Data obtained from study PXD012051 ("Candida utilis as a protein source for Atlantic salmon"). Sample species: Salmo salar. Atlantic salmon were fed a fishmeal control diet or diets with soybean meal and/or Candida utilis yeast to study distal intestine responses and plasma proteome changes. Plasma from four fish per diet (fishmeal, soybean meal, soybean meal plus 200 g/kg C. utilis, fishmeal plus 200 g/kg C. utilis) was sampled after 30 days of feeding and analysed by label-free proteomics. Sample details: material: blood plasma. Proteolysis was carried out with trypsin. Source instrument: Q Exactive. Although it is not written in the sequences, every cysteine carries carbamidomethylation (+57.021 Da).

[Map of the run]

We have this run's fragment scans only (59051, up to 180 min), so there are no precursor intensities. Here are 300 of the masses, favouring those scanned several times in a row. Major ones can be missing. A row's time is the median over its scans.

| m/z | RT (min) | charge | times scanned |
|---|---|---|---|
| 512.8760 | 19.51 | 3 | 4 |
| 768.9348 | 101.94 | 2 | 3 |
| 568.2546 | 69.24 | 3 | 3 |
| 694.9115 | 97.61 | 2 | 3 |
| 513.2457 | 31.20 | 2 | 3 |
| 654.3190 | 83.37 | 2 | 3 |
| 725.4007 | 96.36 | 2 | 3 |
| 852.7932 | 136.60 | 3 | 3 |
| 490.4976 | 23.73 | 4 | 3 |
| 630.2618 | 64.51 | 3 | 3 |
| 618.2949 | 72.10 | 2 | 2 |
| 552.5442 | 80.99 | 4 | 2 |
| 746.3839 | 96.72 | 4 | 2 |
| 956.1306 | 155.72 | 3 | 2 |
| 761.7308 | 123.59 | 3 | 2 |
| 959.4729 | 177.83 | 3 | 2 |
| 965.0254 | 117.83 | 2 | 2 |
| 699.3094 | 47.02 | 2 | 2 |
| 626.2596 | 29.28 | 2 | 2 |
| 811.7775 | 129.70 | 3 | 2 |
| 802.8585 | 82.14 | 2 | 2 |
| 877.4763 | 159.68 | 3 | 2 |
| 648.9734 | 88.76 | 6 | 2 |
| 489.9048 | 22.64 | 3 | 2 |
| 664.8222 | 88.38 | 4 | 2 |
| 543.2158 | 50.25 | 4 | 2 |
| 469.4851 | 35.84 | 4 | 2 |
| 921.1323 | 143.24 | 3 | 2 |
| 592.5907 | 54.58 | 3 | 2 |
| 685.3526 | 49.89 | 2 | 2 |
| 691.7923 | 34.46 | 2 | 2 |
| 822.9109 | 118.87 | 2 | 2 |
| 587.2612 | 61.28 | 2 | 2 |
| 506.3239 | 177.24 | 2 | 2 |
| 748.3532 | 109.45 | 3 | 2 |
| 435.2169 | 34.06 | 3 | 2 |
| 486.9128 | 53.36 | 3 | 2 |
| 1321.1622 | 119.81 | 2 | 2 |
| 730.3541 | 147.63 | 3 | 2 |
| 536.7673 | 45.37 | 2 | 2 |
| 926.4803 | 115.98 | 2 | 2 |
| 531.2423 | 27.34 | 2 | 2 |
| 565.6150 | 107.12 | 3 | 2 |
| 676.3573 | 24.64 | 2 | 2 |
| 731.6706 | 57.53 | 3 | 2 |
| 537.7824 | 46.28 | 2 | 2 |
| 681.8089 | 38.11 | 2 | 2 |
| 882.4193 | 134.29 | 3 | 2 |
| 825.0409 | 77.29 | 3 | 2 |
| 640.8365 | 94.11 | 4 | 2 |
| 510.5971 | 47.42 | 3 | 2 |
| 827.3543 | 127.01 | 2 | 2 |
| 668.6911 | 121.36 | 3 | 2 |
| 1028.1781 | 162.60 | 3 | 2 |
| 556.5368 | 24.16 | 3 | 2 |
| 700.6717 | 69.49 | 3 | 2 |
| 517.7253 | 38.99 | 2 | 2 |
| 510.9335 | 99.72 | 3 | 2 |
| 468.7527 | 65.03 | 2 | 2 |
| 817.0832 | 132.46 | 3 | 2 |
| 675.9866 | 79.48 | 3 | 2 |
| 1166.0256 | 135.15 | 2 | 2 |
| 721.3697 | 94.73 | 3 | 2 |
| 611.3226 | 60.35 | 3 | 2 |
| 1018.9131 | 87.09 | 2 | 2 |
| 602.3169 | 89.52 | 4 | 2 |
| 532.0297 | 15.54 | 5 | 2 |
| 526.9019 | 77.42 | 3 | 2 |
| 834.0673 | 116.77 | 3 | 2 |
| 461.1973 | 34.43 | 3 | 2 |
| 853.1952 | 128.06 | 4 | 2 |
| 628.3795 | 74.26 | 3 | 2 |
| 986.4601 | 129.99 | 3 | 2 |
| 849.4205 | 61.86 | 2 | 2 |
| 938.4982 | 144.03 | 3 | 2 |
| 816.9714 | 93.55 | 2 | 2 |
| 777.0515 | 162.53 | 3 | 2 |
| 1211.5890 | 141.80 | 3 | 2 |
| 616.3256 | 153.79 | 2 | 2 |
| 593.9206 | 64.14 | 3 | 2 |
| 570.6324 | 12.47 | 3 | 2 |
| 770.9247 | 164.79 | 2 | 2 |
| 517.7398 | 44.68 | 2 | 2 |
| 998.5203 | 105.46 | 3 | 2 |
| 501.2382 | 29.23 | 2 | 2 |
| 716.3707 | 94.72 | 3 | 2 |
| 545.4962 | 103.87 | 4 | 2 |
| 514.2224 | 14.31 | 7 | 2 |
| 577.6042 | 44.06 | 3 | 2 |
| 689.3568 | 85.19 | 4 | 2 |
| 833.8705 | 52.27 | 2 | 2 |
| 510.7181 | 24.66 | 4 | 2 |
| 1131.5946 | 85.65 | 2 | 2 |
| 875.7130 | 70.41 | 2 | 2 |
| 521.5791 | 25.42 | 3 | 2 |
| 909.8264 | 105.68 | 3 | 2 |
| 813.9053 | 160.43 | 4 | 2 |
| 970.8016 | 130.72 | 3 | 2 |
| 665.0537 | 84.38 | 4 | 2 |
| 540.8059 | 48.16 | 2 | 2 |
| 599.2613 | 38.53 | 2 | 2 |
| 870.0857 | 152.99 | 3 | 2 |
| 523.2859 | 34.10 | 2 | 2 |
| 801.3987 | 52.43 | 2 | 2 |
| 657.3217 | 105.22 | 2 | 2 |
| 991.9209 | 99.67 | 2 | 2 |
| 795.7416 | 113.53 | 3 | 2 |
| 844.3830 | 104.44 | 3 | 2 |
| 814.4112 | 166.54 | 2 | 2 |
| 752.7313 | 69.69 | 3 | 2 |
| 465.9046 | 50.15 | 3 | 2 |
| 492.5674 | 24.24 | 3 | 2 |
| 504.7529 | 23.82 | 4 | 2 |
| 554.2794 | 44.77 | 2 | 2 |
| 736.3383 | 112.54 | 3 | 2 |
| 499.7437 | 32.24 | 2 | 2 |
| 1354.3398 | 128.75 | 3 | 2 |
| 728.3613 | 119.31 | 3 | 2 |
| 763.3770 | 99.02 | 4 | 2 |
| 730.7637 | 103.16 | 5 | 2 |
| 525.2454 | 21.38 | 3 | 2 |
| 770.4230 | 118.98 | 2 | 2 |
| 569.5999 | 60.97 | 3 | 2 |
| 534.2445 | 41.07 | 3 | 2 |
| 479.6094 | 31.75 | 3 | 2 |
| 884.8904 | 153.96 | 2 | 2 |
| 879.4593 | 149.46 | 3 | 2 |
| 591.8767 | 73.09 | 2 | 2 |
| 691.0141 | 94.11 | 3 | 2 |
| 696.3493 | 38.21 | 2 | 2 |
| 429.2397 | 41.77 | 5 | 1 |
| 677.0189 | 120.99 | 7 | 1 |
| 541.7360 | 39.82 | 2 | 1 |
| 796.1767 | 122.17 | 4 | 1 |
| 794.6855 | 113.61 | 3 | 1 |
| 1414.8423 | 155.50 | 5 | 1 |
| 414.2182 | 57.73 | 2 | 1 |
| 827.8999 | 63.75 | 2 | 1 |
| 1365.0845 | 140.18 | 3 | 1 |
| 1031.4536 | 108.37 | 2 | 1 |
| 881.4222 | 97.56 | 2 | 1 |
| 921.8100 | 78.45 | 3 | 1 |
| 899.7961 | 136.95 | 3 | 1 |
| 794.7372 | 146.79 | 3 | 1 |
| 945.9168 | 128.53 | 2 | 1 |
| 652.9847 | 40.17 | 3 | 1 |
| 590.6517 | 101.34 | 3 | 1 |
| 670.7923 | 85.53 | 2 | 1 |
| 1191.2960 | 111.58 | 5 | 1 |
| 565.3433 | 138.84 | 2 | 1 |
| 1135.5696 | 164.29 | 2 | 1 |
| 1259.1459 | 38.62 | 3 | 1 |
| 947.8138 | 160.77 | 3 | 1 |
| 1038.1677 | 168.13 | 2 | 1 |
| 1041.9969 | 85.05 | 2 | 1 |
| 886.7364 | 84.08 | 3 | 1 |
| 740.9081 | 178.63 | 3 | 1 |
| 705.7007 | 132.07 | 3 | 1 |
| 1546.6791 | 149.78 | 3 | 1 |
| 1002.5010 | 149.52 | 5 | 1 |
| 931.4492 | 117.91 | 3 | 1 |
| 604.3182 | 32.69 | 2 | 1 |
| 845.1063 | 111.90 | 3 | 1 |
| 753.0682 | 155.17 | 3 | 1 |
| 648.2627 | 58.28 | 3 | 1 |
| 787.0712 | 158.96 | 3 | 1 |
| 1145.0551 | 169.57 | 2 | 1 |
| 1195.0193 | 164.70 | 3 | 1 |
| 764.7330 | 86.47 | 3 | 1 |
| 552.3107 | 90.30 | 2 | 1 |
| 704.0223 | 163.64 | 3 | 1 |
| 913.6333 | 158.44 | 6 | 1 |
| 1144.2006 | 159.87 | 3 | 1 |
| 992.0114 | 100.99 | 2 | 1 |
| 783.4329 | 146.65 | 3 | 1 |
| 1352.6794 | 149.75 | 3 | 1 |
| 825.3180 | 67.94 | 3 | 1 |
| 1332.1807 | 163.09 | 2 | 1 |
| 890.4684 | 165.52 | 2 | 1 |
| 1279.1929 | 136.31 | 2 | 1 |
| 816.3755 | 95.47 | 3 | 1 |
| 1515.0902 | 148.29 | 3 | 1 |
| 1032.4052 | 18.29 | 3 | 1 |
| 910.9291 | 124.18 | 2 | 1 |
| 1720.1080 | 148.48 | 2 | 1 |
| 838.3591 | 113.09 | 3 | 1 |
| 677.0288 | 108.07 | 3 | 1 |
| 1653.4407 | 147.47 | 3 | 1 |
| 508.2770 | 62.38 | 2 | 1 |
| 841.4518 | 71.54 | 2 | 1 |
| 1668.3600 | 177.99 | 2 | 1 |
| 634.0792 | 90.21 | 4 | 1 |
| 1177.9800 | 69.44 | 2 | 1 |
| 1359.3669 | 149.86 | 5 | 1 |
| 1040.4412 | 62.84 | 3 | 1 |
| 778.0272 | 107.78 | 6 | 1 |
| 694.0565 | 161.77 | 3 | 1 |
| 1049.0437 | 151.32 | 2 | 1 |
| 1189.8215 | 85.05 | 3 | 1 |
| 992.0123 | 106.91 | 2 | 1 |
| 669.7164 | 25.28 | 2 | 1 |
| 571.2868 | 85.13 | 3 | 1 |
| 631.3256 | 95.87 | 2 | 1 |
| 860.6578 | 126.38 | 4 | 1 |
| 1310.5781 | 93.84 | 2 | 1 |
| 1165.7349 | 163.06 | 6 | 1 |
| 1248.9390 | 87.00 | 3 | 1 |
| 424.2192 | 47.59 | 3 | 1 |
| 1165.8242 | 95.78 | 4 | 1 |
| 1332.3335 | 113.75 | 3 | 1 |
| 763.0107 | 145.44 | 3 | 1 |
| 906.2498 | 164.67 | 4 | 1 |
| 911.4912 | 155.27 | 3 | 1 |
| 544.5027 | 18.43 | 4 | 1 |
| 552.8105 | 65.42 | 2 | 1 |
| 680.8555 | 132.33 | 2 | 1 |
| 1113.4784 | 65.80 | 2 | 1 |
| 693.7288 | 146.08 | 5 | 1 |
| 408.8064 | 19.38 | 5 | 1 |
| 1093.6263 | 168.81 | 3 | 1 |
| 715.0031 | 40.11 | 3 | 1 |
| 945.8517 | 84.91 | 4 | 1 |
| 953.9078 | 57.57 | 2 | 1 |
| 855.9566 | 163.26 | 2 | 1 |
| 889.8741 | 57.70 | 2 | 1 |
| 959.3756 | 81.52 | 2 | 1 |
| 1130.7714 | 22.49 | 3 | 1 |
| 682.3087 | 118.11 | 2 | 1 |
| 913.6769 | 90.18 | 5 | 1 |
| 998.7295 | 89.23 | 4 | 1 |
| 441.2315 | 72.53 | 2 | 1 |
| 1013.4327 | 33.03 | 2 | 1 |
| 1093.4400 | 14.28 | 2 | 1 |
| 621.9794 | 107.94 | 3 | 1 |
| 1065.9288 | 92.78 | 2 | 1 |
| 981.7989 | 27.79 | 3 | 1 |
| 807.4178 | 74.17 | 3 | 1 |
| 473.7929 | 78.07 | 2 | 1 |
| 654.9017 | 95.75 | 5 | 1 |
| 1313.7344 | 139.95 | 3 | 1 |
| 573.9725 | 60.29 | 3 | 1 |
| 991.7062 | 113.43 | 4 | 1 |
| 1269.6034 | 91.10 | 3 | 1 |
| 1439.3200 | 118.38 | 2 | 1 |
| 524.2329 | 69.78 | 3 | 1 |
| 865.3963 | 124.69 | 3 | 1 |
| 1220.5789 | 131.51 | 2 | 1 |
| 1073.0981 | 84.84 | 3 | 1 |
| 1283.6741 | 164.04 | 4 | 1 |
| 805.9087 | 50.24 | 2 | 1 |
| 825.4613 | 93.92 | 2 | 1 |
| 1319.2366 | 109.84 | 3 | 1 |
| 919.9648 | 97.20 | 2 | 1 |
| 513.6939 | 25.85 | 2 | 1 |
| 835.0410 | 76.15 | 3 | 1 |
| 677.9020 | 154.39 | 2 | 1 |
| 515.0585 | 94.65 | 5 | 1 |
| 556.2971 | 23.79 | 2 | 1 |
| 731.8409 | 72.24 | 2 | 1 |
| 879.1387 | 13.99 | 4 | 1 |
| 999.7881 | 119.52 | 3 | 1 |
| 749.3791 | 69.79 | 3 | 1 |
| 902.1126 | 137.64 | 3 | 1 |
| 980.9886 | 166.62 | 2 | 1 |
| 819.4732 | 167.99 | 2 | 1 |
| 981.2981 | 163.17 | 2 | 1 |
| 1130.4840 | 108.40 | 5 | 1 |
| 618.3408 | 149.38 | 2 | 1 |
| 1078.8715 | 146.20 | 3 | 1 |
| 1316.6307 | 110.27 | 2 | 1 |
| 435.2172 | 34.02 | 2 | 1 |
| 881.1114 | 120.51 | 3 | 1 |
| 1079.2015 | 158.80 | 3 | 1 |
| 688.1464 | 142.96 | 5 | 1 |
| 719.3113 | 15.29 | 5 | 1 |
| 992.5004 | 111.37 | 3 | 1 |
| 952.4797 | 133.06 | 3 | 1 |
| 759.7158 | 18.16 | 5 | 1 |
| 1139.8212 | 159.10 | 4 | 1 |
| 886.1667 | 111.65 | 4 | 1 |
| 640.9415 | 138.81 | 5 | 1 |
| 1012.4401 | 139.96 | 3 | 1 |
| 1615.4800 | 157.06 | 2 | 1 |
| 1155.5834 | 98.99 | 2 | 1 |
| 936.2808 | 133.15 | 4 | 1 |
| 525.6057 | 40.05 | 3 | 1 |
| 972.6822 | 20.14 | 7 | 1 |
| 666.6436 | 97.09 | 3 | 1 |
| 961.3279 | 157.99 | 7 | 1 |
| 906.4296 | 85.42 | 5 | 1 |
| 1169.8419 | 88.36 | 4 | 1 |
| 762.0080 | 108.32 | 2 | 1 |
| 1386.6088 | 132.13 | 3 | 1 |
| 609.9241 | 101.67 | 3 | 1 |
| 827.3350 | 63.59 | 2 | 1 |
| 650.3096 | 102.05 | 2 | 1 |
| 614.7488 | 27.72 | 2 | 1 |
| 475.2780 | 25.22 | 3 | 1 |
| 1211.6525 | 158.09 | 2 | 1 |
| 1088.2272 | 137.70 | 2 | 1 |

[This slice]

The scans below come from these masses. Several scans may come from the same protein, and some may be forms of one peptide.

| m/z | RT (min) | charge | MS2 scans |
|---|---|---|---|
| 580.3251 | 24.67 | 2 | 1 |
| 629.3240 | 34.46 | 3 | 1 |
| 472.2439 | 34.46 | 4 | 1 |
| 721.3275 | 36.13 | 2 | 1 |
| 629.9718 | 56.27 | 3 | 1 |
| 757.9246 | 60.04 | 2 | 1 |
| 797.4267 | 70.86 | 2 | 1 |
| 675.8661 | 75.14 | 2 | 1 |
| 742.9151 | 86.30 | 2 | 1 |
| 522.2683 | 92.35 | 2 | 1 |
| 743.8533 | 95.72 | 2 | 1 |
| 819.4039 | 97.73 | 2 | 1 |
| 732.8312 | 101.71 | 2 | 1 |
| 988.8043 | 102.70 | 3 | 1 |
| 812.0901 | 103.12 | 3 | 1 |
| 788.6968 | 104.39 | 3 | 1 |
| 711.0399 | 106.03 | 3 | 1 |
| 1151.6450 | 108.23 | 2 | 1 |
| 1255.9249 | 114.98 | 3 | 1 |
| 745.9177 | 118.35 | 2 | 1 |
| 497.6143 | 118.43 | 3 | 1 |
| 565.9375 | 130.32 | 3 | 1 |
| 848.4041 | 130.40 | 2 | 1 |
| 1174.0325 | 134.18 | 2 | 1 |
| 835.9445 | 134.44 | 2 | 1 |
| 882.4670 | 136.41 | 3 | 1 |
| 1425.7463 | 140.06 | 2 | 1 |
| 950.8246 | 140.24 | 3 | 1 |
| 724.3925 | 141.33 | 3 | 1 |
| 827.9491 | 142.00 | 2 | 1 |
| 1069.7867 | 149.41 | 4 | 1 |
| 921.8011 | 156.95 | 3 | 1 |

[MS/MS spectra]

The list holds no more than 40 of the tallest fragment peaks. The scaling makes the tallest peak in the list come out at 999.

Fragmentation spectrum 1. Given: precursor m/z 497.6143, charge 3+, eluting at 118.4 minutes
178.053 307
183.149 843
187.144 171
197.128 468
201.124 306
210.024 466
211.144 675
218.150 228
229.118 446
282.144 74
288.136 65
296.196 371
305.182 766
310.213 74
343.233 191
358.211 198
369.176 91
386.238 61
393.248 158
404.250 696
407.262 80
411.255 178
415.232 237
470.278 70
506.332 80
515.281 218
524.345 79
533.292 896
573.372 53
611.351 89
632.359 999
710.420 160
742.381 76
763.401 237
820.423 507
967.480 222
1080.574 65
Explained peaks:
218.150 → y2
305.182 → y3
404.250 → y4
533.292 → y5
632.359 → y6
763.401 → y7
820.423 → y8
1080.574 → y10
411.255 → b4
524.345 → b5
201.124 → y2-17
386.238 → y4-18
515.281 → y5-18
197.128 → b2-18
296.196 → b3-18
393.248 → b4-18
506.332 → b5-18
710.420 → b7-18
187.144 → a2
183.149 → internal-PL-28
211.144 → internal-PL
229.118 → internal-VE
288.136 → internal-GMV
310.213 → internal-VPL
358.211 → internal-PLF
415.232 → internal-PLFG
Candidate sequences:
  LTVPLFGMVEVSAK, probability 99%
Protein: Apolipoprotein B-100 (LOC106571178, A0A1S3M854)

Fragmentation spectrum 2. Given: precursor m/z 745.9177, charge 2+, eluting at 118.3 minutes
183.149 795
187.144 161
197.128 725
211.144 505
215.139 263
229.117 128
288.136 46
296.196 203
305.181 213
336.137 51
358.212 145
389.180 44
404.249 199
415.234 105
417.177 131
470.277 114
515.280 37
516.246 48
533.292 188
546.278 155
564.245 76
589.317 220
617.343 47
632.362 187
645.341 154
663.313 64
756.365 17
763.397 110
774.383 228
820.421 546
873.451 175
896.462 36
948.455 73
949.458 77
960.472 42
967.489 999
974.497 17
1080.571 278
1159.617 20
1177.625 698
The same neutral mass as scan 1, in a different charge state and at about the same time. Shared peaks include that scan's y3, y4, y5, y6, y7, y8 and y10.
Explained peaks:
305.181 → y3
404.249 → y4
533.292 → y5
632.362 → y6
763.397 → y7
820.421 → y8
967.489 → y9
1080.571 → y10
1177.625 → y11
589.317 → y11^2
215.139 → b2
515.280 → y5-18
1159.617 → y11-18
197.128 → b2-18
296.196 → b3-18
187.144 → a2
183.149 → internal-PL-28
211.144 → internal-PL
229.117 → internal-VE
288.136 → internal-GMV
336.137 → internal-FGM
358.212 → internal-PLF
415.234 → internal-PLFG
417.177 → internal-GMVE
645.341 → internal-PLFGMV
Candidate sequences:
  LTVPLFGMVEVSAK, probability 99%
Protein: Apolipoprotein B-100 (LOC106571178, A0A1S3M854)

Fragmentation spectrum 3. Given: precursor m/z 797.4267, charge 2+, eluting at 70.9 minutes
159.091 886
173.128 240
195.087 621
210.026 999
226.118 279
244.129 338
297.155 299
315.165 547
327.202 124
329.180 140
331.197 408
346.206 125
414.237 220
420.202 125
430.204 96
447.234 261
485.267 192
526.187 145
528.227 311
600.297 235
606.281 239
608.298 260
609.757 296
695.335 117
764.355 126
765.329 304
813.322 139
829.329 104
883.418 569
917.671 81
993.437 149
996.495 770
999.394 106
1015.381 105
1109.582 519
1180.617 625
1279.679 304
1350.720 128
Explained peaks:
346.206 → y3
608.298 → y5
695.335 → y6
883.418 → y8
996.495 → y9
1109.582 → y10
1180.617 → y11
1279.679 → y12
1350.720 → y13
244.129 → b2
315.165 → b3
414.237 → b4
485.267 → b5
329.180 → y3-17
226.118 → b2-18
297.155 → b3-18
Candidate sequences:
  DKAVAILSTSFDQAK, probability 99%
Protein: Apolipoprotein B-100 (LOC106571178, A0A1S3M854)

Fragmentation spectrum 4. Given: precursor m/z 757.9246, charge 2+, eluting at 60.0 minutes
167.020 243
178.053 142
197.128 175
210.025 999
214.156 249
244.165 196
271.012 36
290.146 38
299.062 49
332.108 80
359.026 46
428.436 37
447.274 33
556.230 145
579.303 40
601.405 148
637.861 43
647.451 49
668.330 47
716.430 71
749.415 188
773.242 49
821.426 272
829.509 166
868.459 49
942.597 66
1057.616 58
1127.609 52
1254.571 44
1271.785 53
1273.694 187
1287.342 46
Explained peaks:
601.405 → y5
716.430 → y6
829.509 → y7
942.597 → y8
1057.616 → y9
1273.694 → y11
556.230 → b5-17
668.330 → b6-18
214.156 → a2
749.415 → parent-17^2
332.108 → internal-SED
Candidate sequences:
  QLSEDILDKQVVK, probability 99%
Protein: Apolipoprotein B-100 (LOC106571178, A0A1S3M854)

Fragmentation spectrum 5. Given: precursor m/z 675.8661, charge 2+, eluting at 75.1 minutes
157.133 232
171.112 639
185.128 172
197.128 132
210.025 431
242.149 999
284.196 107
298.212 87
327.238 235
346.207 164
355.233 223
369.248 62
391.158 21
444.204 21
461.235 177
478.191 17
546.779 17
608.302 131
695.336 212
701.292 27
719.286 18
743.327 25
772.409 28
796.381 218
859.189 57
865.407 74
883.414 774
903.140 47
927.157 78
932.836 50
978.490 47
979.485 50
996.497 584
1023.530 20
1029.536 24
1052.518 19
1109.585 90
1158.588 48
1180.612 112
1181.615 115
Relative to scan 3, the neutral mass is about 243.12 Da lighter. The peaks in common include scan 3's y3, y5, y6, y8, y9, y10 and y11. Shifted by that mass: scan 3's b4 to 171.112 (b2 here), b5 to 242.149 (b3 here).
Explained peaks:
346.207 → y3
461.235 → y4
608.302 → y5
695.336 → y6
796.381 → y7
883.414 → y8
996.497 → y9
1109.585 → y10
1180.612 → y11
171.112 → b2
242.149 → b3
355.233 → b4
444.204 → y4-17
865.407 → y8-18
978.490 → y9-18
546.779 → y10-17^2
327.238 → a4
157.133 → internal-AI-28
185.128 → internal-AI
284.196 → internal-VAI
298.212 → internal-AIL
391.158 → internal-FDQ
478.191 → internal-SFDQ
979.485 → y9-18 isotope
1181.615 → y11 isotope
Candidate sequences:
  AVAILSTSFDQAK, probability 99%
Protein: Apolipoprotein B-100 (LOC106571178, A0A1S3M854)

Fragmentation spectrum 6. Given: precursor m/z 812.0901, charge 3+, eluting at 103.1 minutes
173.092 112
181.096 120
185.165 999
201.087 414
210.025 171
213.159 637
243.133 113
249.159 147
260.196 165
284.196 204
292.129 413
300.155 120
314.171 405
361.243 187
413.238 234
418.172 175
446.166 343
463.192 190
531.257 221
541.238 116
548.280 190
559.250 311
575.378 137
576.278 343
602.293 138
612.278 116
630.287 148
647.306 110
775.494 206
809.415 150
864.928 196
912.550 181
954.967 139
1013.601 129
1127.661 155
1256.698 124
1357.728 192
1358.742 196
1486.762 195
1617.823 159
Explained peaks:
260.196 → y2
361.243 → y3
575.378 → y5
775.494 → y7
912.550 → y8
1013.601 → y9
1127.661 → y10
1256.698 → y11
1357.728 → y12
1486.762 → y13
1617.823 → y14
809.415 → y14^2
954.967 → y16^2
213.159 → b2
284.196 → b3
413.238 → b4
864.928 → y15-17^2
185.165 → a2
173.092 → internal-AE-28
201.087 → internal-AE
243.133 → internal-EL
292.129 → internal-YQ
300.155 → internal-VAE
314.171 → internal-AEL
1358.742 → y12 isotope
Candidate sequences:
  LVAELYQMETENTHSLTLTLK, probability 99%
Protein: Apolipoprotein B-100 (LOC106571178, A0A1S3M854)

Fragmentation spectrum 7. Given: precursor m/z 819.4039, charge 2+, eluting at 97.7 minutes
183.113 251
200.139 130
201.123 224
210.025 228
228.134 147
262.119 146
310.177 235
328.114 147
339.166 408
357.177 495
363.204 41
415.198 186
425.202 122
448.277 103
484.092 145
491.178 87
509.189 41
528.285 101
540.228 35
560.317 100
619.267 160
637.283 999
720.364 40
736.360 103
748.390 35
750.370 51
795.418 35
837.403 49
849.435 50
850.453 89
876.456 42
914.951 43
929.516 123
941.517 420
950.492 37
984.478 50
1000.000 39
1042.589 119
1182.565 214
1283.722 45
Explained peaks:
310.177 → y2
425.202 → y3
540.228 → y4
637.283 → y5
750.370 → y6
837.403 → y7
984.478 → y8
1182.565 → y10
357.177 → b3
619.267 → y5-18
339.166 → b3-18
201.123 → a2
200.139 → internal-VQ-28
228.134 → internal-VQ
328.114 → internal-PN(+0.98)D
491.178 → internal-PN(+0.98)DY
Candidate sequences:
  EVQVPTFSIPN(+0.98)DYK, probability 99%
Protein: Apolipoprotein B-100 (LOC106571178, A0A1S3M854)

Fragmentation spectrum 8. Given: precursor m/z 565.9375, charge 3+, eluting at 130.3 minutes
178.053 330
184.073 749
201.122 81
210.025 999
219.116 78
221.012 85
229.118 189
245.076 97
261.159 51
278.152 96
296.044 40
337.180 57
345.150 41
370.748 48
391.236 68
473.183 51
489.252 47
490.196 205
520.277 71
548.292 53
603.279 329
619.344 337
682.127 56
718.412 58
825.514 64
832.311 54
Explained peaks:
278.152 → y2
391.236 → y3
520.277 → y4
619.344 → y5
718.412 → y6
490.196 → b4
603.279 → b5
832.311 → b7-17
219.116 → a2
Candidate sequences:
  M(+15.99)VENIMDEVVEIMK, probability 98%
Protein: Apolipoprotein B-100 (LOC106571178, A0A1S3M854)

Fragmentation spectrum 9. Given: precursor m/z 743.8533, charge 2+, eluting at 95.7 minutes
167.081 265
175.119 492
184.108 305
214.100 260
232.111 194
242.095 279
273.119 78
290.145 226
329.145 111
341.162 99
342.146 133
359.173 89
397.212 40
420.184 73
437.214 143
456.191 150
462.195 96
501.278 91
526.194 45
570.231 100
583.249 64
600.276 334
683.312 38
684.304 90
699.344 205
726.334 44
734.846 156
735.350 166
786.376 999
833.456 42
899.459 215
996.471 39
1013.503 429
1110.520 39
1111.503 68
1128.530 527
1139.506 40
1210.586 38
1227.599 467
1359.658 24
Explained peaks:
175.119 → y1
290.145 → y2
437.214 → y3
600.276 → y4
699.344 → y5
786.376 → y6
899.459 → y7
1013.503 → y8
1128.530 → y9
1227.599 → y10
359.173 → b3
273.119 → y2-17
420.184 → y3-17
583.249 → y4-17
996.471 → y8-17
1110.520 → y9-18
1111.503 → y9-17
242.095 → b2-18
341.162 → b3-18
342.146 → b3-17
456.191 → b4-18
570.231 → b5-18
683.312 → b6-18
684.304 → b6-17
232.111 → a2
734.846 → parent-18^2
329.145 → internal-VDN
735.350 → parent-18^2 isotope
Candidate sequences:
  QMVDNISVYFDR, probability 99%
Protein: Apolipoprotein B-100 (LOC106571178, A0A1S3M854)

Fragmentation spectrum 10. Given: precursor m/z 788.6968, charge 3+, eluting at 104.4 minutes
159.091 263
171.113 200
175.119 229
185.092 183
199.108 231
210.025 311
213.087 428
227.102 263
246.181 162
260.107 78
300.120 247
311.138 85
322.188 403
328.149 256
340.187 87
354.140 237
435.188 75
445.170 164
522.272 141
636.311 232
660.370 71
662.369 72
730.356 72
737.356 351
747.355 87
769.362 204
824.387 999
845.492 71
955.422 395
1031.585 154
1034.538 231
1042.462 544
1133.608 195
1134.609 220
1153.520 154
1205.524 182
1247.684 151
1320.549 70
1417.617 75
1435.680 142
Explained peaks:
175.119 → y1
322.188 → y2
522.272 → y4
636.311 → y5
737.356 → y6
824.387 → y7
955.422 → y8
1042.462 → y9
1205.524 → y10
1320.549 → y11
1417.617 → y12
747.355 → b7
185.092 → internal-SP
213.087 → internal-PD
300.120 → internal-SPD
Candidate sequences:
  LNGEFSVISPDYSMSTNAEFR, probability 99%
Protein: Apolipoprotein B-100 (LOC106571178, A0A1S3M854)

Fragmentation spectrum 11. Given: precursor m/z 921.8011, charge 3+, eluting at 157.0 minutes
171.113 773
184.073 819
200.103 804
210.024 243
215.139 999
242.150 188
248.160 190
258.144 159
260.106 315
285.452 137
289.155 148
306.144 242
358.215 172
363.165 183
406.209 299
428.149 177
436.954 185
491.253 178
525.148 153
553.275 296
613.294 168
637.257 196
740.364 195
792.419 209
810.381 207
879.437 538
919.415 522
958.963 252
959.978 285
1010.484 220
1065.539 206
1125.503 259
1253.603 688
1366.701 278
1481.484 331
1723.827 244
Explained peaks:
406.209 → y3
553.275 → y4
879.437 → y7
1010.484 → y8
1125.503 → y9
1253.603 → y10
1366.701 → y11
171.113 → b2
242.150 → b3
258.144 → y2-17
306.144 → internal-YAA
363.165 → internal-AQY
Candidate sequences:
  GIAQYAAMYAEILLKDMPTQFMQK with an M+2 precursor, probability 90%
Protein: Apolipoprotein B-100 (LOC106571178, A0A1S3M854)

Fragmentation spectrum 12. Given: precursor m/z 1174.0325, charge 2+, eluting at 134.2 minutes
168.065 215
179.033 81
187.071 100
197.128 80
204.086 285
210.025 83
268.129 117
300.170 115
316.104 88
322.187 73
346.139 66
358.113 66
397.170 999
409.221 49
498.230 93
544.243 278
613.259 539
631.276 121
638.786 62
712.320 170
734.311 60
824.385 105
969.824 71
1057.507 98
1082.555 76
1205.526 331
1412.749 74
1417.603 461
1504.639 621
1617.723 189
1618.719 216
Compared with scan 10, this peptide measures about 17.02 Da lighter. The peaks in common include that scan's y2, y7, y10 and y12.
Explained peaks:
322.187 → y2
824.385 → y7
1205.526 → y10
1417.603 → y12
1504.639 → y13
1617.723 → y14
268.129 → b3
397.170 → b4
544.243 → b5
631.276 → b6
613.259 → b6-18
187.071 → internal-GE
1618.719 → y14 isotope
Candidate sequences:
  LN(-17.03)GEFSVISPDYSMSTNAEFR, probability 70%
Protein: Apolipoprotein B-100 (LOC106571178, A0A1S3M854), if the peptide is right

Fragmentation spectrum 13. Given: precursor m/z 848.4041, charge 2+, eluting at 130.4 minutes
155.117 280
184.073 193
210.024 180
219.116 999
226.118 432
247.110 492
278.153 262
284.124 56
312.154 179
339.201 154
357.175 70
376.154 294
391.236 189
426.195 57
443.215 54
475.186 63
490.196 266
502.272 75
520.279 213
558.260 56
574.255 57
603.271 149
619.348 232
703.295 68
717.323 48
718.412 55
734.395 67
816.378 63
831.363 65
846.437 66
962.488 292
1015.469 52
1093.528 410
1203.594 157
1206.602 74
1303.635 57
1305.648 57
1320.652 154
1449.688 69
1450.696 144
Same neutral mass as scan 8, at another charge and at about the same time. Shared peaks include scan 8's b4, b5, y2, y3, y4, y5 and y6.
Explained peaks:
278.153 → y2
391.236 → y3
520.279 → y4
619.348 → y5
718.412 → y6
962.488 → y8
1093.528 → y9
1206.602 → y10
1320.652 → y11
1449.688 → y12
247.110 → b2
376.154 → b3
490.196 → b4
603.271 → b5
502.272 → y4-18
1303.635 → y11-17
312.154 → b3-64
426.195 → b4-64
219.116 → a2
357.175 → internal-ENI
443.215 → internal-DEVV
475.186 → internal-MDEV
Candidate sequences:
  M(+15.99)VENIMDEVVEIMK, probability 99%
Protein: Apolipoprotein B-100 (LOC106571178, A0A1S3M854)

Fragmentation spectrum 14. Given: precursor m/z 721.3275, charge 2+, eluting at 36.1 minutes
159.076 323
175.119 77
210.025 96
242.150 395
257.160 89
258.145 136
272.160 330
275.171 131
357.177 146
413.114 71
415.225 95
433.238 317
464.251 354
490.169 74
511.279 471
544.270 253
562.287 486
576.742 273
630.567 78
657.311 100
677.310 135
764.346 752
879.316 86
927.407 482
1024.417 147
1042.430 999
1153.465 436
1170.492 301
Explained peaks:
275.171 → y2
433.238 → y4
562.287 → y5
677.310 → y6
764.346 → y7
927.407 → y8
1042.430 → y9
1170.492 → y10
159.076 → b2
272.160 → b3
257.160 → y2-18
258.145 → y2-17
415.225 → y4-18
544.270 → y5-18
1024.417 → y9-18
1153.465 → y10-17
576.742 → y10-18^2
242.150 → internal-IQ
357.177 → internal-IQD
Candidate sequences:
  SAIQDYSDEGTQK, probability 99%
Protein: Apolipoprotein B-100 (LOC106571178, A0A1S3M854)

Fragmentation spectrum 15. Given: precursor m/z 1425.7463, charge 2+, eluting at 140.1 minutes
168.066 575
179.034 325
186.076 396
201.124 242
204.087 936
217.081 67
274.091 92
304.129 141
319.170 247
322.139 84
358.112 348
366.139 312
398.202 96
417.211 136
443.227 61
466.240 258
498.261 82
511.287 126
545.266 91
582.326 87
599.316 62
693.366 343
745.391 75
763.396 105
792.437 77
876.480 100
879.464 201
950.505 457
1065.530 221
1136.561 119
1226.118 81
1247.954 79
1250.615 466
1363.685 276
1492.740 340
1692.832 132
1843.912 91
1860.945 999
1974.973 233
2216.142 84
Explained peaks:
319.170 → y3
466.240 → y4
693.366 → y6
792.437 → y7
879.464 → y8
950.505 → y9
1065.530 → y10
1136.561 → y11
1250.615 → y12
1363.685 → y13
1492.740 → y14
1692.832 → y16
1860.945 → y18
1974.973 → y19
2216.142 → y22
322.139 → b3
763.396 → b8
876.480 → b9
1843.912 → y18-17
304.129 → b3-18
417.211 → b4-18
745.391 → b8-18
201.124 → internal-SL
Candidate sequences:
  AYSLLSGALNPASLEINADASVNIFGSR, probability 90%
Protein: Apolipoprotein B-100 (LOC106571178, A0A1S3M854)

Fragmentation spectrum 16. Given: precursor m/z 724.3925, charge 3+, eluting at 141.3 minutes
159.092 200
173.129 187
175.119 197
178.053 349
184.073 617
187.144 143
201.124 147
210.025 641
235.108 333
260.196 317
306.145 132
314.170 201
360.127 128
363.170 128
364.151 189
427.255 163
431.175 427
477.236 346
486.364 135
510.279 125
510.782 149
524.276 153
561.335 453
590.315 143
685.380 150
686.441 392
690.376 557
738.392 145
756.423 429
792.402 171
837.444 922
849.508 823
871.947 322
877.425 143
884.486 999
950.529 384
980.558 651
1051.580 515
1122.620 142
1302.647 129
Explained peaks:
260.196 → y2
187.144 → y3^2
486.364 → y4
686.441 → y6
849.508 → y7
980.558 → y8
1051.580 → y9
1122.620 → y10
685.380 → b7
756.423 → b8
884.486 → b9
524.276 → b10^2
1302.647 → b13-18
306.145 → internal-YAA
314.170 → internal-AEI
364.151 → internal-YAE
427.255 → internal-AEIL
477.236 → internal-YAEI
Candidate sequences:
  GSELKGIAQYAAMYAEILLK with an M+2 precursor, probability 99%
Protein: Apolipoprotein B-100 (LOC106571178, A0A1S3M854)

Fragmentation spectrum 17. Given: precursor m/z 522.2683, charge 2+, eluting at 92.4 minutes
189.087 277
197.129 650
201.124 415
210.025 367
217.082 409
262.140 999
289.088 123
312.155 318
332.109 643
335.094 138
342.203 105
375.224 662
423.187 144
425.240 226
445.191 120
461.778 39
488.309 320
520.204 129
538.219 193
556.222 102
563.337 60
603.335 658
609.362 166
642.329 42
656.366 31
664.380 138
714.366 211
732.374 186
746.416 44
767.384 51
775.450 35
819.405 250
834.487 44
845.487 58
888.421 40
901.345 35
Explained peaks:
262.140 → y2
375.224 → y3
488.309 → y4
603.335 → y5
732.374 → y6
819.405 → y7
312.155 → b3
556.222 → b5
714.366 → y6-18
423.187 → b4-18
538.219 → b5-18
197.129 → a2
189.087 → internal-SE-28
201.124 → internal-LS
217.082 → internal-SE
332.109 → internal-SED
342.203 → internal-DIL
445.191 → internal-LSED
Candidate sequences:
  (-17.03)-QLSEDILDK, probability 99%
Protein: Apolipoprotein B-100 (LOC106571178, A0A1S3M854)

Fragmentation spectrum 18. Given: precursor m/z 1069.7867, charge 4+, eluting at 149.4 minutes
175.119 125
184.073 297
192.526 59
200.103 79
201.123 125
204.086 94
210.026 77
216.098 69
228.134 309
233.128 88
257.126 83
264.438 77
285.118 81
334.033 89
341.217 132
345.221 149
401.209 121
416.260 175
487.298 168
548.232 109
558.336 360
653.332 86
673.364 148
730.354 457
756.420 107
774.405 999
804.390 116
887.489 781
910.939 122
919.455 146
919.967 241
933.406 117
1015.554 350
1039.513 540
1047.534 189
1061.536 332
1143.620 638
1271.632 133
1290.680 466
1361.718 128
Explained peaks:
175.119 → y1
730.354 → y6
1271.632 → y11
201.123 → b2
401.209 → b4
Candidate sequences:
  SLEAVNIWMDKITLDVPMVETLKDNM(+15.99)PELAMPTMPER with an M+2 precursor, probability 20%
  SLEAVNIWMDKITLDVPM(+15.99)VETLKDNMPELAMPTMPER with an M+2 precursor, probability 15%
  SLEAVNIWM(+15.99)DKITLDVPMVETLKDNMPELAMPTMPER with an M+2 precursor, probability 15%
Positional isomers that this scan does not fully resolve.
Protein: Apolipoprotein B-100 (LOC106571178, A0A1S3M854), if the peptide is right

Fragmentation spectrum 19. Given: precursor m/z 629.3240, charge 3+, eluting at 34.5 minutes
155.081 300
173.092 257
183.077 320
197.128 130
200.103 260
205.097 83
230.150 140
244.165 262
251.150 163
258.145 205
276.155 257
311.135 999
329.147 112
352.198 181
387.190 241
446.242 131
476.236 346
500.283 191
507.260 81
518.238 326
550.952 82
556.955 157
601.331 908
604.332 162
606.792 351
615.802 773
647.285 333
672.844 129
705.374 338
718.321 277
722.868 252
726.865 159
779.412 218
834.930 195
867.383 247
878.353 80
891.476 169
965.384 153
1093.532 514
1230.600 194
Explained peaks:
276.155 → y2
476.236 → y4
604.332 → y5
705.374 → y6
891.476 → y8
446.242 → y8^2
1093.532 → y10
1230.600 → y11
615.802 → y11^2
722.868 → y13^2
779.412 → y14^2
329.147 → b3
258.145 → y2-18
387.190 → y3-18
606.792 → y11-18^2
834.930 → y15-17^2
183.077 → b2-18
311.135 → b3-18
173.092 → a2
200.103 → internal-AQ
230.150 → internal-TK
251.150 → internal-IH
352.198 → internal-TIH
Candidate sequences:
  EAQLTIHSDSVTKAEEK, probability 99%
Protein: Apolipoprotein B-100 (LOC106571178, A0A1S3M854)

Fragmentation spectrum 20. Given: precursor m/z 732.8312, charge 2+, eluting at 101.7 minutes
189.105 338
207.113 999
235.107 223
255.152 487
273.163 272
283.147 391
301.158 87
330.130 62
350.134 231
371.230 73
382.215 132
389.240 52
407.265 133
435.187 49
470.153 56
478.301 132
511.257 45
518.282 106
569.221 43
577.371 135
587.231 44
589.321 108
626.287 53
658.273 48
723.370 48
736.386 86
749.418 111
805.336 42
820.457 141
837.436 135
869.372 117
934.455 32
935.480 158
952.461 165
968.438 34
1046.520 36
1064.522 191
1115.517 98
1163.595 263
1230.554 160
Explained peaks:
389.240 → y3
518.282 → y4
589.321 → y5
736.386 → y6
837.436 → y7
952.461 → y8
1115.517 → y9
1230.554 → y10
235.107 → b2
350.134 → b3
371.230 → y3-18
934.455 → y8-18
207.113 → a2
330.130 → internal-AEE
435.187 → internal-DTFA
Candidate sequences:
  SFDYDTFAEELK, probability 99%
Protein: Apolipoprotein B-100 (LOC106571178, A0A1S3M854)

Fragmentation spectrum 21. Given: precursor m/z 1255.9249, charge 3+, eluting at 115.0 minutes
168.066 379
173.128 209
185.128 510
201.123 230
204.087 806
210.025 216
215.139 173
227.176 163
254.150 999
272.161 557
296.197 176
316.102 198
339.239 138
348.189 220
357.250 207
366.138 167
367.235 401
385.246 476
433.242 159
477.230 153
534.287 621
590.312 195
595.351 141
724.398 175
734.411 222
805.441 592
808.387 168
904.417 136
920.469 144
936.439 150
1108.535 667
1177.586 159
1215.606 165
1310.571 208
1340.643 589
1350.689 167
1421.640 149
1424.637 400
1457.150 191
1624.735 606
Explained peaks:
433.242 → y4
534.287 → y5
734.411 → y7
805.441 → y8
920.469 → y9
1108.535 → y11
1310.571 → y13
1424.637 → y14
1624.735 → y16
185.128 → b2
272.161 → b3
385.246 → b4
201.123 → y2-17
254.150 → b3-18
367.235 → b4-18
595.351 → b6-17
357.250 → a4
215.139 → internal-TI
227.176 → internal-IL
Candidate sequences:
  LASILNLEAMCVEGSHDSTISLNSDGMDASITNTAK, probability 90%
Protein: Apolipoprotein B-100 (LOC106571178, A0A1S3M854)

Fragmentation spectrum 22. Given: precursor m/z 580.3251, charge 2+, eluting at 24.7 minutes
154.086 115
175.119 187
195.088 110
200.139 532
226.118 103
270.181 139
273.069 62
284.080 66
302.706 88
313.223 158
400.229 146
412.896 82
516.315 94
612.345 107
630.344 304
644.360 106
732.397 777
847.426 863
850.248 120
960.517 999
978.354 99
Explained peaks:
175.119 → y1
732.397 → y7
847.426 → y8
960.517 → y9
200.139 → b2
313.223 → b3
Candidate sequences:
  AKIDGTATLNR, probability 90%
Protein: Apolipoprotein B-100 (LOC106571178, A0A1S3M854)

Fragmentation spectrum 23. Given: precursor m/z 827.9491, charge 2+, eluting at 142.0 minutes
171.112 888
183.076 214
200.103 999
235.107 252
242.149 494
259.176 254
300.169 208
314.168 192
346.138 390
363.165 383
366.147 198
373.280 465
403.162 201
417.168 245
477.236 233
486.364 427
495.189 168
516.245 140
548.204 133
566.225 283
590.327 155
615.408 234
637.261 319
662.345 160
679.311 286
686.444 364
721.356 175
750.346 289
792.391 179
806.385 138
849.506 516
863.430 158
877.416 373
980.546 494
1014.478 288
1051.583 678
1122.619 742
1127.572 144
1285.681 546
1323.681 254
Explained peaks:
373.280 → y3
486.364 → y4
615.408 → y5
686.444 → y6
849.506 → y7
980.546 → y8
1051.583 → y9
1122.619 → y10
1285.681 → y11
171.112 → b2
242.149 → b3
806.385 → b8
516.245 → b5-17
200.103 → internal-AQ
235.107 → internal-YA
314.168 → internal-AEI
363.165 → internal-AQY
366.147 → internal-AMY
477.236 → internal-YAEI
495.189 → internal-MYAE
Candidate sequences:
  GIAQYAAMYAEILLK, probability 99%
Protein: Apolipoprotein B-100 (LOC106571178, A0A1S3M854)

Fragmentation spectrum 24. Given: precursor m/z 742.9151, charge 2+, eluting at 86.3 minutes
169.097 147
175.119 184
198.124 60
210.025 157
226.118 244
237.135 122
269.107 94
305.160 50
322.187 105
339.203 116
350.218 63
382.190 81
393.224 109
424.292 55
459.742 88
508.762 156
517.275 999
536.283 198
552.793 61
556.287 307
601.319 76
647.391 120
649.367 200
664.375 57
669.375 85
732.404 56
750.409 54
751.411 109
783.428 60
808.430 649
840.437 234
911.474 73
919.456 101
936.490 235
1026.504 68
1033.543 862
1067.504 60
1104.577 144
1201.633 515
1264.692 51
Explained peaks:
175.119 → y1
322.187 → y2
664.375 → y5
751.411 → y6
808.430 → y7
936.490 → y8
1033.543 → y9
517.275 → y9^2
1104.577 → y10
552.793 → y10^2
1201.633 → y11
601.319 → y11^2
305.160 → y2-17
919.456 → y8-17
459.742 → y8-18^2
508.762 → y9-17^2
169.097 → internal-PA
198.124 → internal-PQ-28
226.118 → internal-PQ
339.203 → internal-GIPA
Candidate sequences:
  LGIPAPQGSTQLFR, probability 99%
Protein: Apolipoprotein B-100 (LOC106571178, A0A1S3M854)

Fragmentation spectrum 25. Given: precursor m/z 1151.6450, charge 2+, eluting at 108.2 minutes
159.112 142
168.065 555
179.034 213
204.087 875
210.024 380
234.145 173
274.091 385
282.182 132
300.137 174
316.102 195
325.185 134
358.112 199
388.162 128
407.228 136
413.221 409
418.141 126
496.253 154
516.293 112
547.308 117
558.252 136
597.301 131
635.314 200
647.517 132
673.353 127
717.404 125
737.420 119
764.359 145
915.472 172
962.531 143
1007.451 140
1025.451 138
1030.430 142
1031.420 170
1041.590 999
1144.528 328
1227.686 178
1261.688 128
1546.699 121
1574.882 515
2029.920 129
Explained peaks:
234.145 → y2
547.308 → y5
717.404 → y7
1041.590 → y10
1227.686 → y12
1574.882 → y15
282.182 → b3
413.221 → b4
962.531 → b9
1261.688 → b12
300.137 → internal-PAM
325.185 → internal-VPQ
Candidate sequences:
  IPAMLTTPHLSVPQVGLELASK, probability 90%
Protein: Apolipoprotein B-100 (LOC106571178, A0A1S3M854)

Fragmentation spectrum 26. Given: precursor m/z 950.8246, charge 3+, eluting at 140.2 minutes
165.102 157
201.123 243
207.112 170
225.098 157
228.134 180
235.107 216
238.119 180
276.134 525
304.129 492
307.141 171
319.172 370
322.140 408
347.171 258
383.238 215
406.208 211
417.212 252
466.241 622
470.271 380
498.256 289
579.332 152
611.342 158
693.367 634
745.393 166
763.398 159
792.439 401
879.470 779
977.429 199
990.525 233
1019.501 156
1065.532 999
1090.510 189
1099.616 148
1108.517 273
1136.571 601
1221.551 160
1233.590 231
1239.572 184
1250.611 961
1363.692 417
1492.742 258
Same neutral mass as scan 15, at another charge and at about the same time. Shared peaks include that scan's y6, y7, y8, y10, y11, y12, y13 and y14.
Explained peaks:
319.172 → y3
466.241 → y4
693.367 → y6
792.439 → y7
879.470 → y8
1065.532 → y10
1136.571 → y11
1250.611 → y12
1363.692 → y13
1492.742 → y14
235.107 → b2
322.140 → b3
763.398 → b8
990.525 → b10
1233.590 → y12-17
304.129 → b3-18
417.212 → b4-18
745.393 → b8-18
207.112 → a2
201.123 → internal-SL
228.134 → internal-LN
498.256 → internal-PASLE
611.342 → internal-PASLEI
Candidate sequences:
  AYSLLSGALNPASLEINADASVNIFGSR, probability 99%
Protein: Apolipoprotein B-100 (LOC106571178, A0A1S3M854)

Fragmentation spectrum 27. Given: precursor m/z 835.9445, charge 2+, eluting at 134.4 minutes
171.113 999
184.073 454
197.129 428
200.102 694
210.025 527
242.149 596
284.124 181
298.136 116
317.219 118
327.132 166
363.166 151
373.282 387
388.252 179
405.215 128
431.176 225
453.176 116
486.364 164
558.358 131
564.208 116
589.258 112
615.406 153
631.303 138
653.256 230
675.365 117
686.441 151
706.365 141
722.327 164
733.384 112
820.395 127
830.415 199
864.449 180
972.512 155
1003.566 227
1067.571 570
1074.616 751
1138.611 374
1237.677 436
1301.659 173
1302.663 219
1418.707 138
Relative to scan 23, the neutral mass is about 15.99 Da heavier. The peaks in common include scan 23's b2, b3, y3, y4, y5 and y6. Shifted by that mass: scan 23's y9 to 1067.571, y10 to 1138.611, y11 to 1301.659.
Explained peaks:
373.282 → y3
486.364 → y4
615.406 → y5
686.441 → y6
1067.571 → y9
1138.611 → y10
1301.659 → y11
171.113 → b2
242.149 → b3
1074.616 → y10-64
1237.677 → y11-64
706.365 → y12-18^2
363.166 → internal-AQY
453.176 → internal-YAAM(+15.99)
1302.663 → y11 isotope
Candidate sequences:
  GIAQYAAM(+15.99)YAEILLK, probability 99%
Protein: Apolipoprotein B-100 (LOC106571178, A0A1S3M854)

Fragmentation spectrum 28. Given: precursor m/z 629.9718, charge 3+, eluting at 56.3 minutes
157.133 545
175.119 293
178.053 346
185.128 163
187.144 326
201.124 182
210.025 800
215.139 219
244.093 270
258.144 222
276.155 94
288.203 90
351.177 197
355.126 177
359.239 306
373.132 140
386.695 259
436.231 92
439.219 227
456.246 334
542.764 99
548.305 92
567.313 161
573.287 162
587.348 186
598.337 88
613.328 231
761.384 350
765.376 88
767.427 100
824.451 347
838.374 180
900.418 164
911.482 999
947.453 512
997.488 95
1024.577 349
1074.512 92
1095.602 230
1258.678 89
Explained peaks:
276.155 → y2
439.219 → y3
567.313 → y4
767.427 → y6
824.451 → y7
911.482 → y8
456.246 → y8^2
1024.577 → y9
1095.602 → y10
548.305 → y10^2
1258.678 → y11
258.144 → y2-18
900.418 → y16-17^2
355.126 → b4-17
373.132 → internal-ENE
Candidate sequences:
  AGENEEYAISGSLKYEK, probability 99%
Protein: Apolipoprotein B-100 (LOC106571178, A0A1S3M854)

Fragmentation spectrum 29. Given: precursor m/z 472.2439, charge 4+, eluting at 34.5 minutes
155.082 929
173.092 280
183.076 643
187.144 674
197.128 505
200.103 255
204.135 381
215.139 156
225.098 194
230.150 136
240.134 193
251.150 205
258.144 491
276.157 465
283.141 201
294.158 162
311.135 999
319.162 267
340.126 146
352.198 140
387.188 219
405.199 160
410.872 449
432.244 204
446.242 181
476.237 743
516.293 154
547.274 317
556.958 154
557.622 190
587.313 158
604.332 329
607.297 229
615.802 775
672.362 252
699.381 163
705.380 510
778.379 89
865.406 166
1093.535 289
Same neutral mass as scan 19, at another charge and at about the same time. The peaks in common include that scan's y2, y4, y5, y6, y8^2, y10 and y11^2.
Explained peaks:
276.157 → y2
405.199 → y3
476.237 → y4
604.332 → y5
705.380 → y6
446.242 → y8^2
1093.535 → y10
547.274 → y10^2
615.802 → y11^2
410.872 → y11^3
258.144 → y2-18
387.188 → y3-18
294.158 → y5-17^2
183.076 → b2-18
311.135 → b3-18
173.092 → a2
187.144 → internal-LT-28
197.128 → internal-LT-18
200.103 → internal-AQ
215.139 → internal-LT
225.098 → internal-HS
230.150 → internal-TK
251.150 → internal-IH
340.126 → internal-HSD
352.198 → internal-TIH
Candidate sequences:
  EAQLTIHSDSVTKAEEK, probability 99%
Protein: Apolipoprotein B-100 (LOC106571178, A0A1S3M854)

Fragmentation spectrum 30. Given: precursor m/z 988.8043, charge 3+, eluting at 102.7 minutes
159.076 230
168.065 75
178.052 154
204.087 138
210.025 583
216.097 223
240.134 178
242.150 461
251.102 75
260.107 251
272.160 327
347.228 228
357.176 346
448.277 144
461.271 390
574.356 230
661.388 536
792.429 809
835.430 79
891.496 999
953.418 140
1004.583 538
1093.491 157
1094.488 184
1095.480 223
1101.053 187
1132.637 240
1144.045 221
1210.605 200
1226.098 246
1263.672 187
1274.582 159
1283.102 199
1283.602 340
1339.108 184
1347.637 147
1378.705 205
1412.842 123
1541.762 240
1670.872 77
Explained peaks:
347.228 → y3
461.271 → y4
574.356 → y5
661.388 → y6
792.429 → y7
891.496 → y8
1004.583 → y9
1132.637 → y10
1263.672 → y11
1378.705 → y12
1541.762 → y13
835.430 → y14^2
1144.045 → y20^2
1283.102 → y22^2
159.076 → b2
272.160 → b3
1274.582 → y22-17^2
216.097 → internal-NT
242.150 → internal-IQ
251.102 → internal-YS
260.107 → internal-MQ
357.176 → internal-IQD
1283.602 → y22^2 isotope
Candidate sequences:
  SAIQDYSDEGTQKYDMQIVMSLNTVK, probability 99%
Protein: Apolipoprotein B-100 (LOC106571178, A0A1S3M854)

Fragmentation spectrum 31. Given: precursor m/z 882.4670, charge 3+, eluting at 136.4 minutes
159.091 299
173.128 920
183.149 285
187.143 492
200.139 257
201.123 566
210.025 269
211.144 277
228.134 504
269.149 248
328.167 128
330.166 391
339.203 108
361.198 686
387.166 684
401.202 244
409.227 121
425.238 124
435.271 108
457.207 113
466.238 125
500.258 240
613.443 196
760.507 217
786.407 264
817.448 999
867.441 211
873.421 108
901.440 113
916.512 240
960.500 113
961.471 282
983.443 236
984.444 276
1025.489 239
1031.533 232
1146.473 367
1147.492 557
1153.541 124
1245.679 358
Explained peaks:
817.448 → y7
409.227 → y7^2
916.512 → y8
1031.533 → y9
1245.679 → y11
201.123 → b2
330.166 → b3
401.202 → b4
173.128 → a2
328.167 → internal-VPM
425.238 → internal-LDVP
159.091 → W immonium
Candidate sequences:
  SLEAVNIWMDKITLDVPMVETLK, probability 90%
Protein: Apolipoprotein B-100 (LOC106571178, A0A1S3M854)

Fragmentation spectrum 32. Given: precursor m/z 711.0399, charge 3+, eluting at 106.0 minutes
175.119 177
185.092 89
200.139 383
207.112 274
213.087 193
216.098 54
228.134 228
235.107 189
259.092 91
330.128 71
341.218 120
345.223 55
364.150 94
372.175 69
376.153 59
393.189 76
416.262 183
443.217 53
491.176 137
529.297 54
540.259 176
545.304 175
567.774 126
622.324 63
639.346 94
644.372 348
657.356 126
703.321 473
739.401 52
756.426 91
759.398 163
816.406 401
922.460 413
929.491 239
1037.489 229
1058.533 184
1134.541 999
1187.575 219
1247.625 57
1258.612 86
Explained peaks:
175.119 → y1
345.223 → y3
416.262 → y4
545.304 → y5
644.372 → y6
759.398 → y7
922.460 → y8
1037.489 → y9
1134.541 → y10
567.774 → y10^2
1247.625 → y11
228.134 → b2
341.218 → b3
657.356 → b6
756.426 → b7
639.346 → b6-18
739.401 → b7-17
200.139 → a2
185.092 → internal-PD-28
213.087 → internal-PD
216.098 → internal-TN
491.176 → internal-PDYD
Candidate sequences:
  NILTTNVQIPDYDVEAGIR, probability 99%
Protein: Apolipoprotein B-100 (LOC106571178, A0A1S3M854)
Another precursor seems to contribute: YAEELLYFSMR/2 at m/z 711.34, with b2 235.107, b3 364.150, y3 393.189, y4 540.259, y5 703.321, y6 816.406, y7 929.491, y8 1058.533, y9 1187.575, y10 1258.612

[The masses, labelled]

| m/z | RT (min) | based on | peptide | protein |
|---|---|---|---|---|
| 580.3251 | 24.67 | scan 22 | AKIDGTATLNR | Apolipoprotein B-100 (A0A1S3M854) |
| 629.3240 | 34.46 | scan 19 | EAQLTIHSDSVTKAEEK | Apolipoprotein B-100 (A0A1S3M854) |
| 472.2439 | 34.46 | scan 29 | EAQLTIHSDSVTKAEEK | Apolipoprotein B-100 (A0A1S3M854) |
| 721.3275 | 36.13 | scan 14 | SAIQDYSDEGTQK | Apolipoprotein B-100 (A0A1S3M854) |
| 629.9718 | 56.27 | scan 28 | AGENEEYAISGSLKYEK | Apolipoprotein B-100 (A0A1S3M854) |
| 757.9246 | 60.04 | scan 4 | QLSEDILDKQVVK | Apolipoprotein B-100 (A0A1S3M854) |
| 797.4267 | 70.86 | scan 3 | DKAVAILSTSFDQAK | Apolipoprotein B-100 (A0A1S3M854) |
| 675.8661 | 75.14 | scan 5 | AVAILSTSFDQAK | Apolipoprotein B-100 (A0A1S3M854) |
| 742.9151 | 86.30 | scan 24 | LGIPAPQGSTQLFR | Apolipoprotein B-100 (A0A1S3M854) |
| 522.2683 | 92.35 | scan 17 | (-17.03)-QLSEDILDK | Apolipoprotein B-100 (A0A1S3M854) |
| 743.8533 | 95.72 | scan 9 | QMVDNISVYFDR | Apolipoprotein B-100 (A0A1S3M854) |
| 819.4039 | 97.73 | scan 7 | EVQVPTFSIPN(+0.98)DYK | Apolipoprotein B-100 (A0A1S3M854) |
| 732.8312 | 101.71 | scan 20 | SFDYDTFAEELK | Apolipoprotein B-100 (A0A1S3M854) |
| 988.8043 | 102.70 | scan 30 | SAIQDYSDEGTQKYDMQIVMSLNTVK | Apolipoprotein B-100 (A0A1S3M854) |
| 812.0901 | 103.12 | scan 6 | LVAELYQMETENTHSLTLTLK | Apolipoprotein B-100 (A0A1S3M854) |
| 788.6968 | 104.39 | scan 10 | LNGEFSVISPDYSMSTNAEFR | Apolipoprotein B-100 (A0A1S3M854) |
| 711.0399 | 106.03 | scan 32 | NILTTNVQIPDYDVEAGIR | Apolipoprotein B-100 (A0A1S3M854) |
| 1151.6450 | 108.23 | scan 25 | IPAMLTTPHLSVPQVGLELASK | Apolipoprotein B-100 (A0A1S3M854) |
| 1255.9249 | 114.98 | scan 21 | LASILNLEAMCVEGSHDSTISLNSDGMDASITNTAK | Apolipoprotein B-100 (A0A1S3M854) |
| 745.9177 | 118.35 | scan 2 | LTVPLFGMVEVSAK | Apolipoprotein B-100 (A0A1S3M854) |
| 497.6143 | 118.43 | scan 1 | LTVPLFGMVEVSAK | Apolipoprotein B-100 (A0A1S3M854) |
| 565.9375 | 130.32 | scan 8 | M(+15.99)VENIMDEVVEIMK | Apolipoprotein B-100 (A0A1S3M854) |
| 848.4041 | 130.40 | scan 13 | M(+15.99)VENIMDEVVEIMK | Apolipoprotein B-100 (A0A1S3M854) |
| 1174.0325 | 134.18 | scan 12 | LN(-17.03)GEFSVISPDYSMSTNAEFR (uncertain) | Apolipoprotein B-100 (A0A1S3M854), if the peptide is right |
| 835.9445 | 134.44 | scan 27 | GIAQYAAM(+15.99)YAEILLK | Apolipoprotein B-100 (A0A1S3M854) |
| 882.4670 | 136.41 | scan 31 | SLEAVNIWMDKITLDVPMVETLK | Apolipoprotein B-100 (A0A1S3M854) |
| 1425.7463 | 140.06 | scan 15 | AYSLLSGALNPASLEINADASVNIFGSR | Apolipoprotein B-100 (A0A1S3M854) |
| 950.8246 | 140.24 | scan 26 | AYSLLSGALNPASLEINADASVNIFGSR | Apolipoprotein B-100 (A0A1S3M854) |
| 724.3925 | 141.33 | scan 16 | GSELKGIAQYAAMYAEILLK with an M+2 precursor | Apolipoprotein B-100 (A0A1S3M854) |
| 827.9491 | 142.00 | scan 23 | GIAQYAAMYAEILLK | Apolipoprotein B-100 (A0A1S3M854) |
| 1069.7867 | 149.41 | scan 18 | SLEAVNIWMDKITLDVPMVETLKDNM(+15.99)PELAMPTMPER with an M+2 precursor (only a guess) | Apolipoprotein B-100 (A0A1S3M854), if the peptide is right |
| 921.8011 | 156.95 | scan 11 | GIAQYAAMYAEILLKDMPTQFMQK with an M+2 precursor | Apolipoprotein B-100 (A0A1S3M854) |

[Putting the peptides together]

- Scans 1, 2, 3, 4, 5, 6, 7, 8, 9, 10, 11, 13, 14, 15, 16, 17, 19, 20, 21, 22, 23, 24, 25, 26, 27, 28, 29, 30, 31 and 32: 25 peptides of Apolipoprotein B-100 (LOC106571178, A0A1S3M854). These scans cover residues 786-814, 920-933, 1057-1075, 1195-1207, 1219-1241, 1291-1340, 1546-1562, 1592-1619, 1723-1743, 2003-2019, 2158-2171, 2216-2227, 2234-2245, 2260-2280, 2433-2458, 2710-2724, 2843-2853 and 2859-2894 of its 3313 residues. Scans 12 and 18 may belong here too.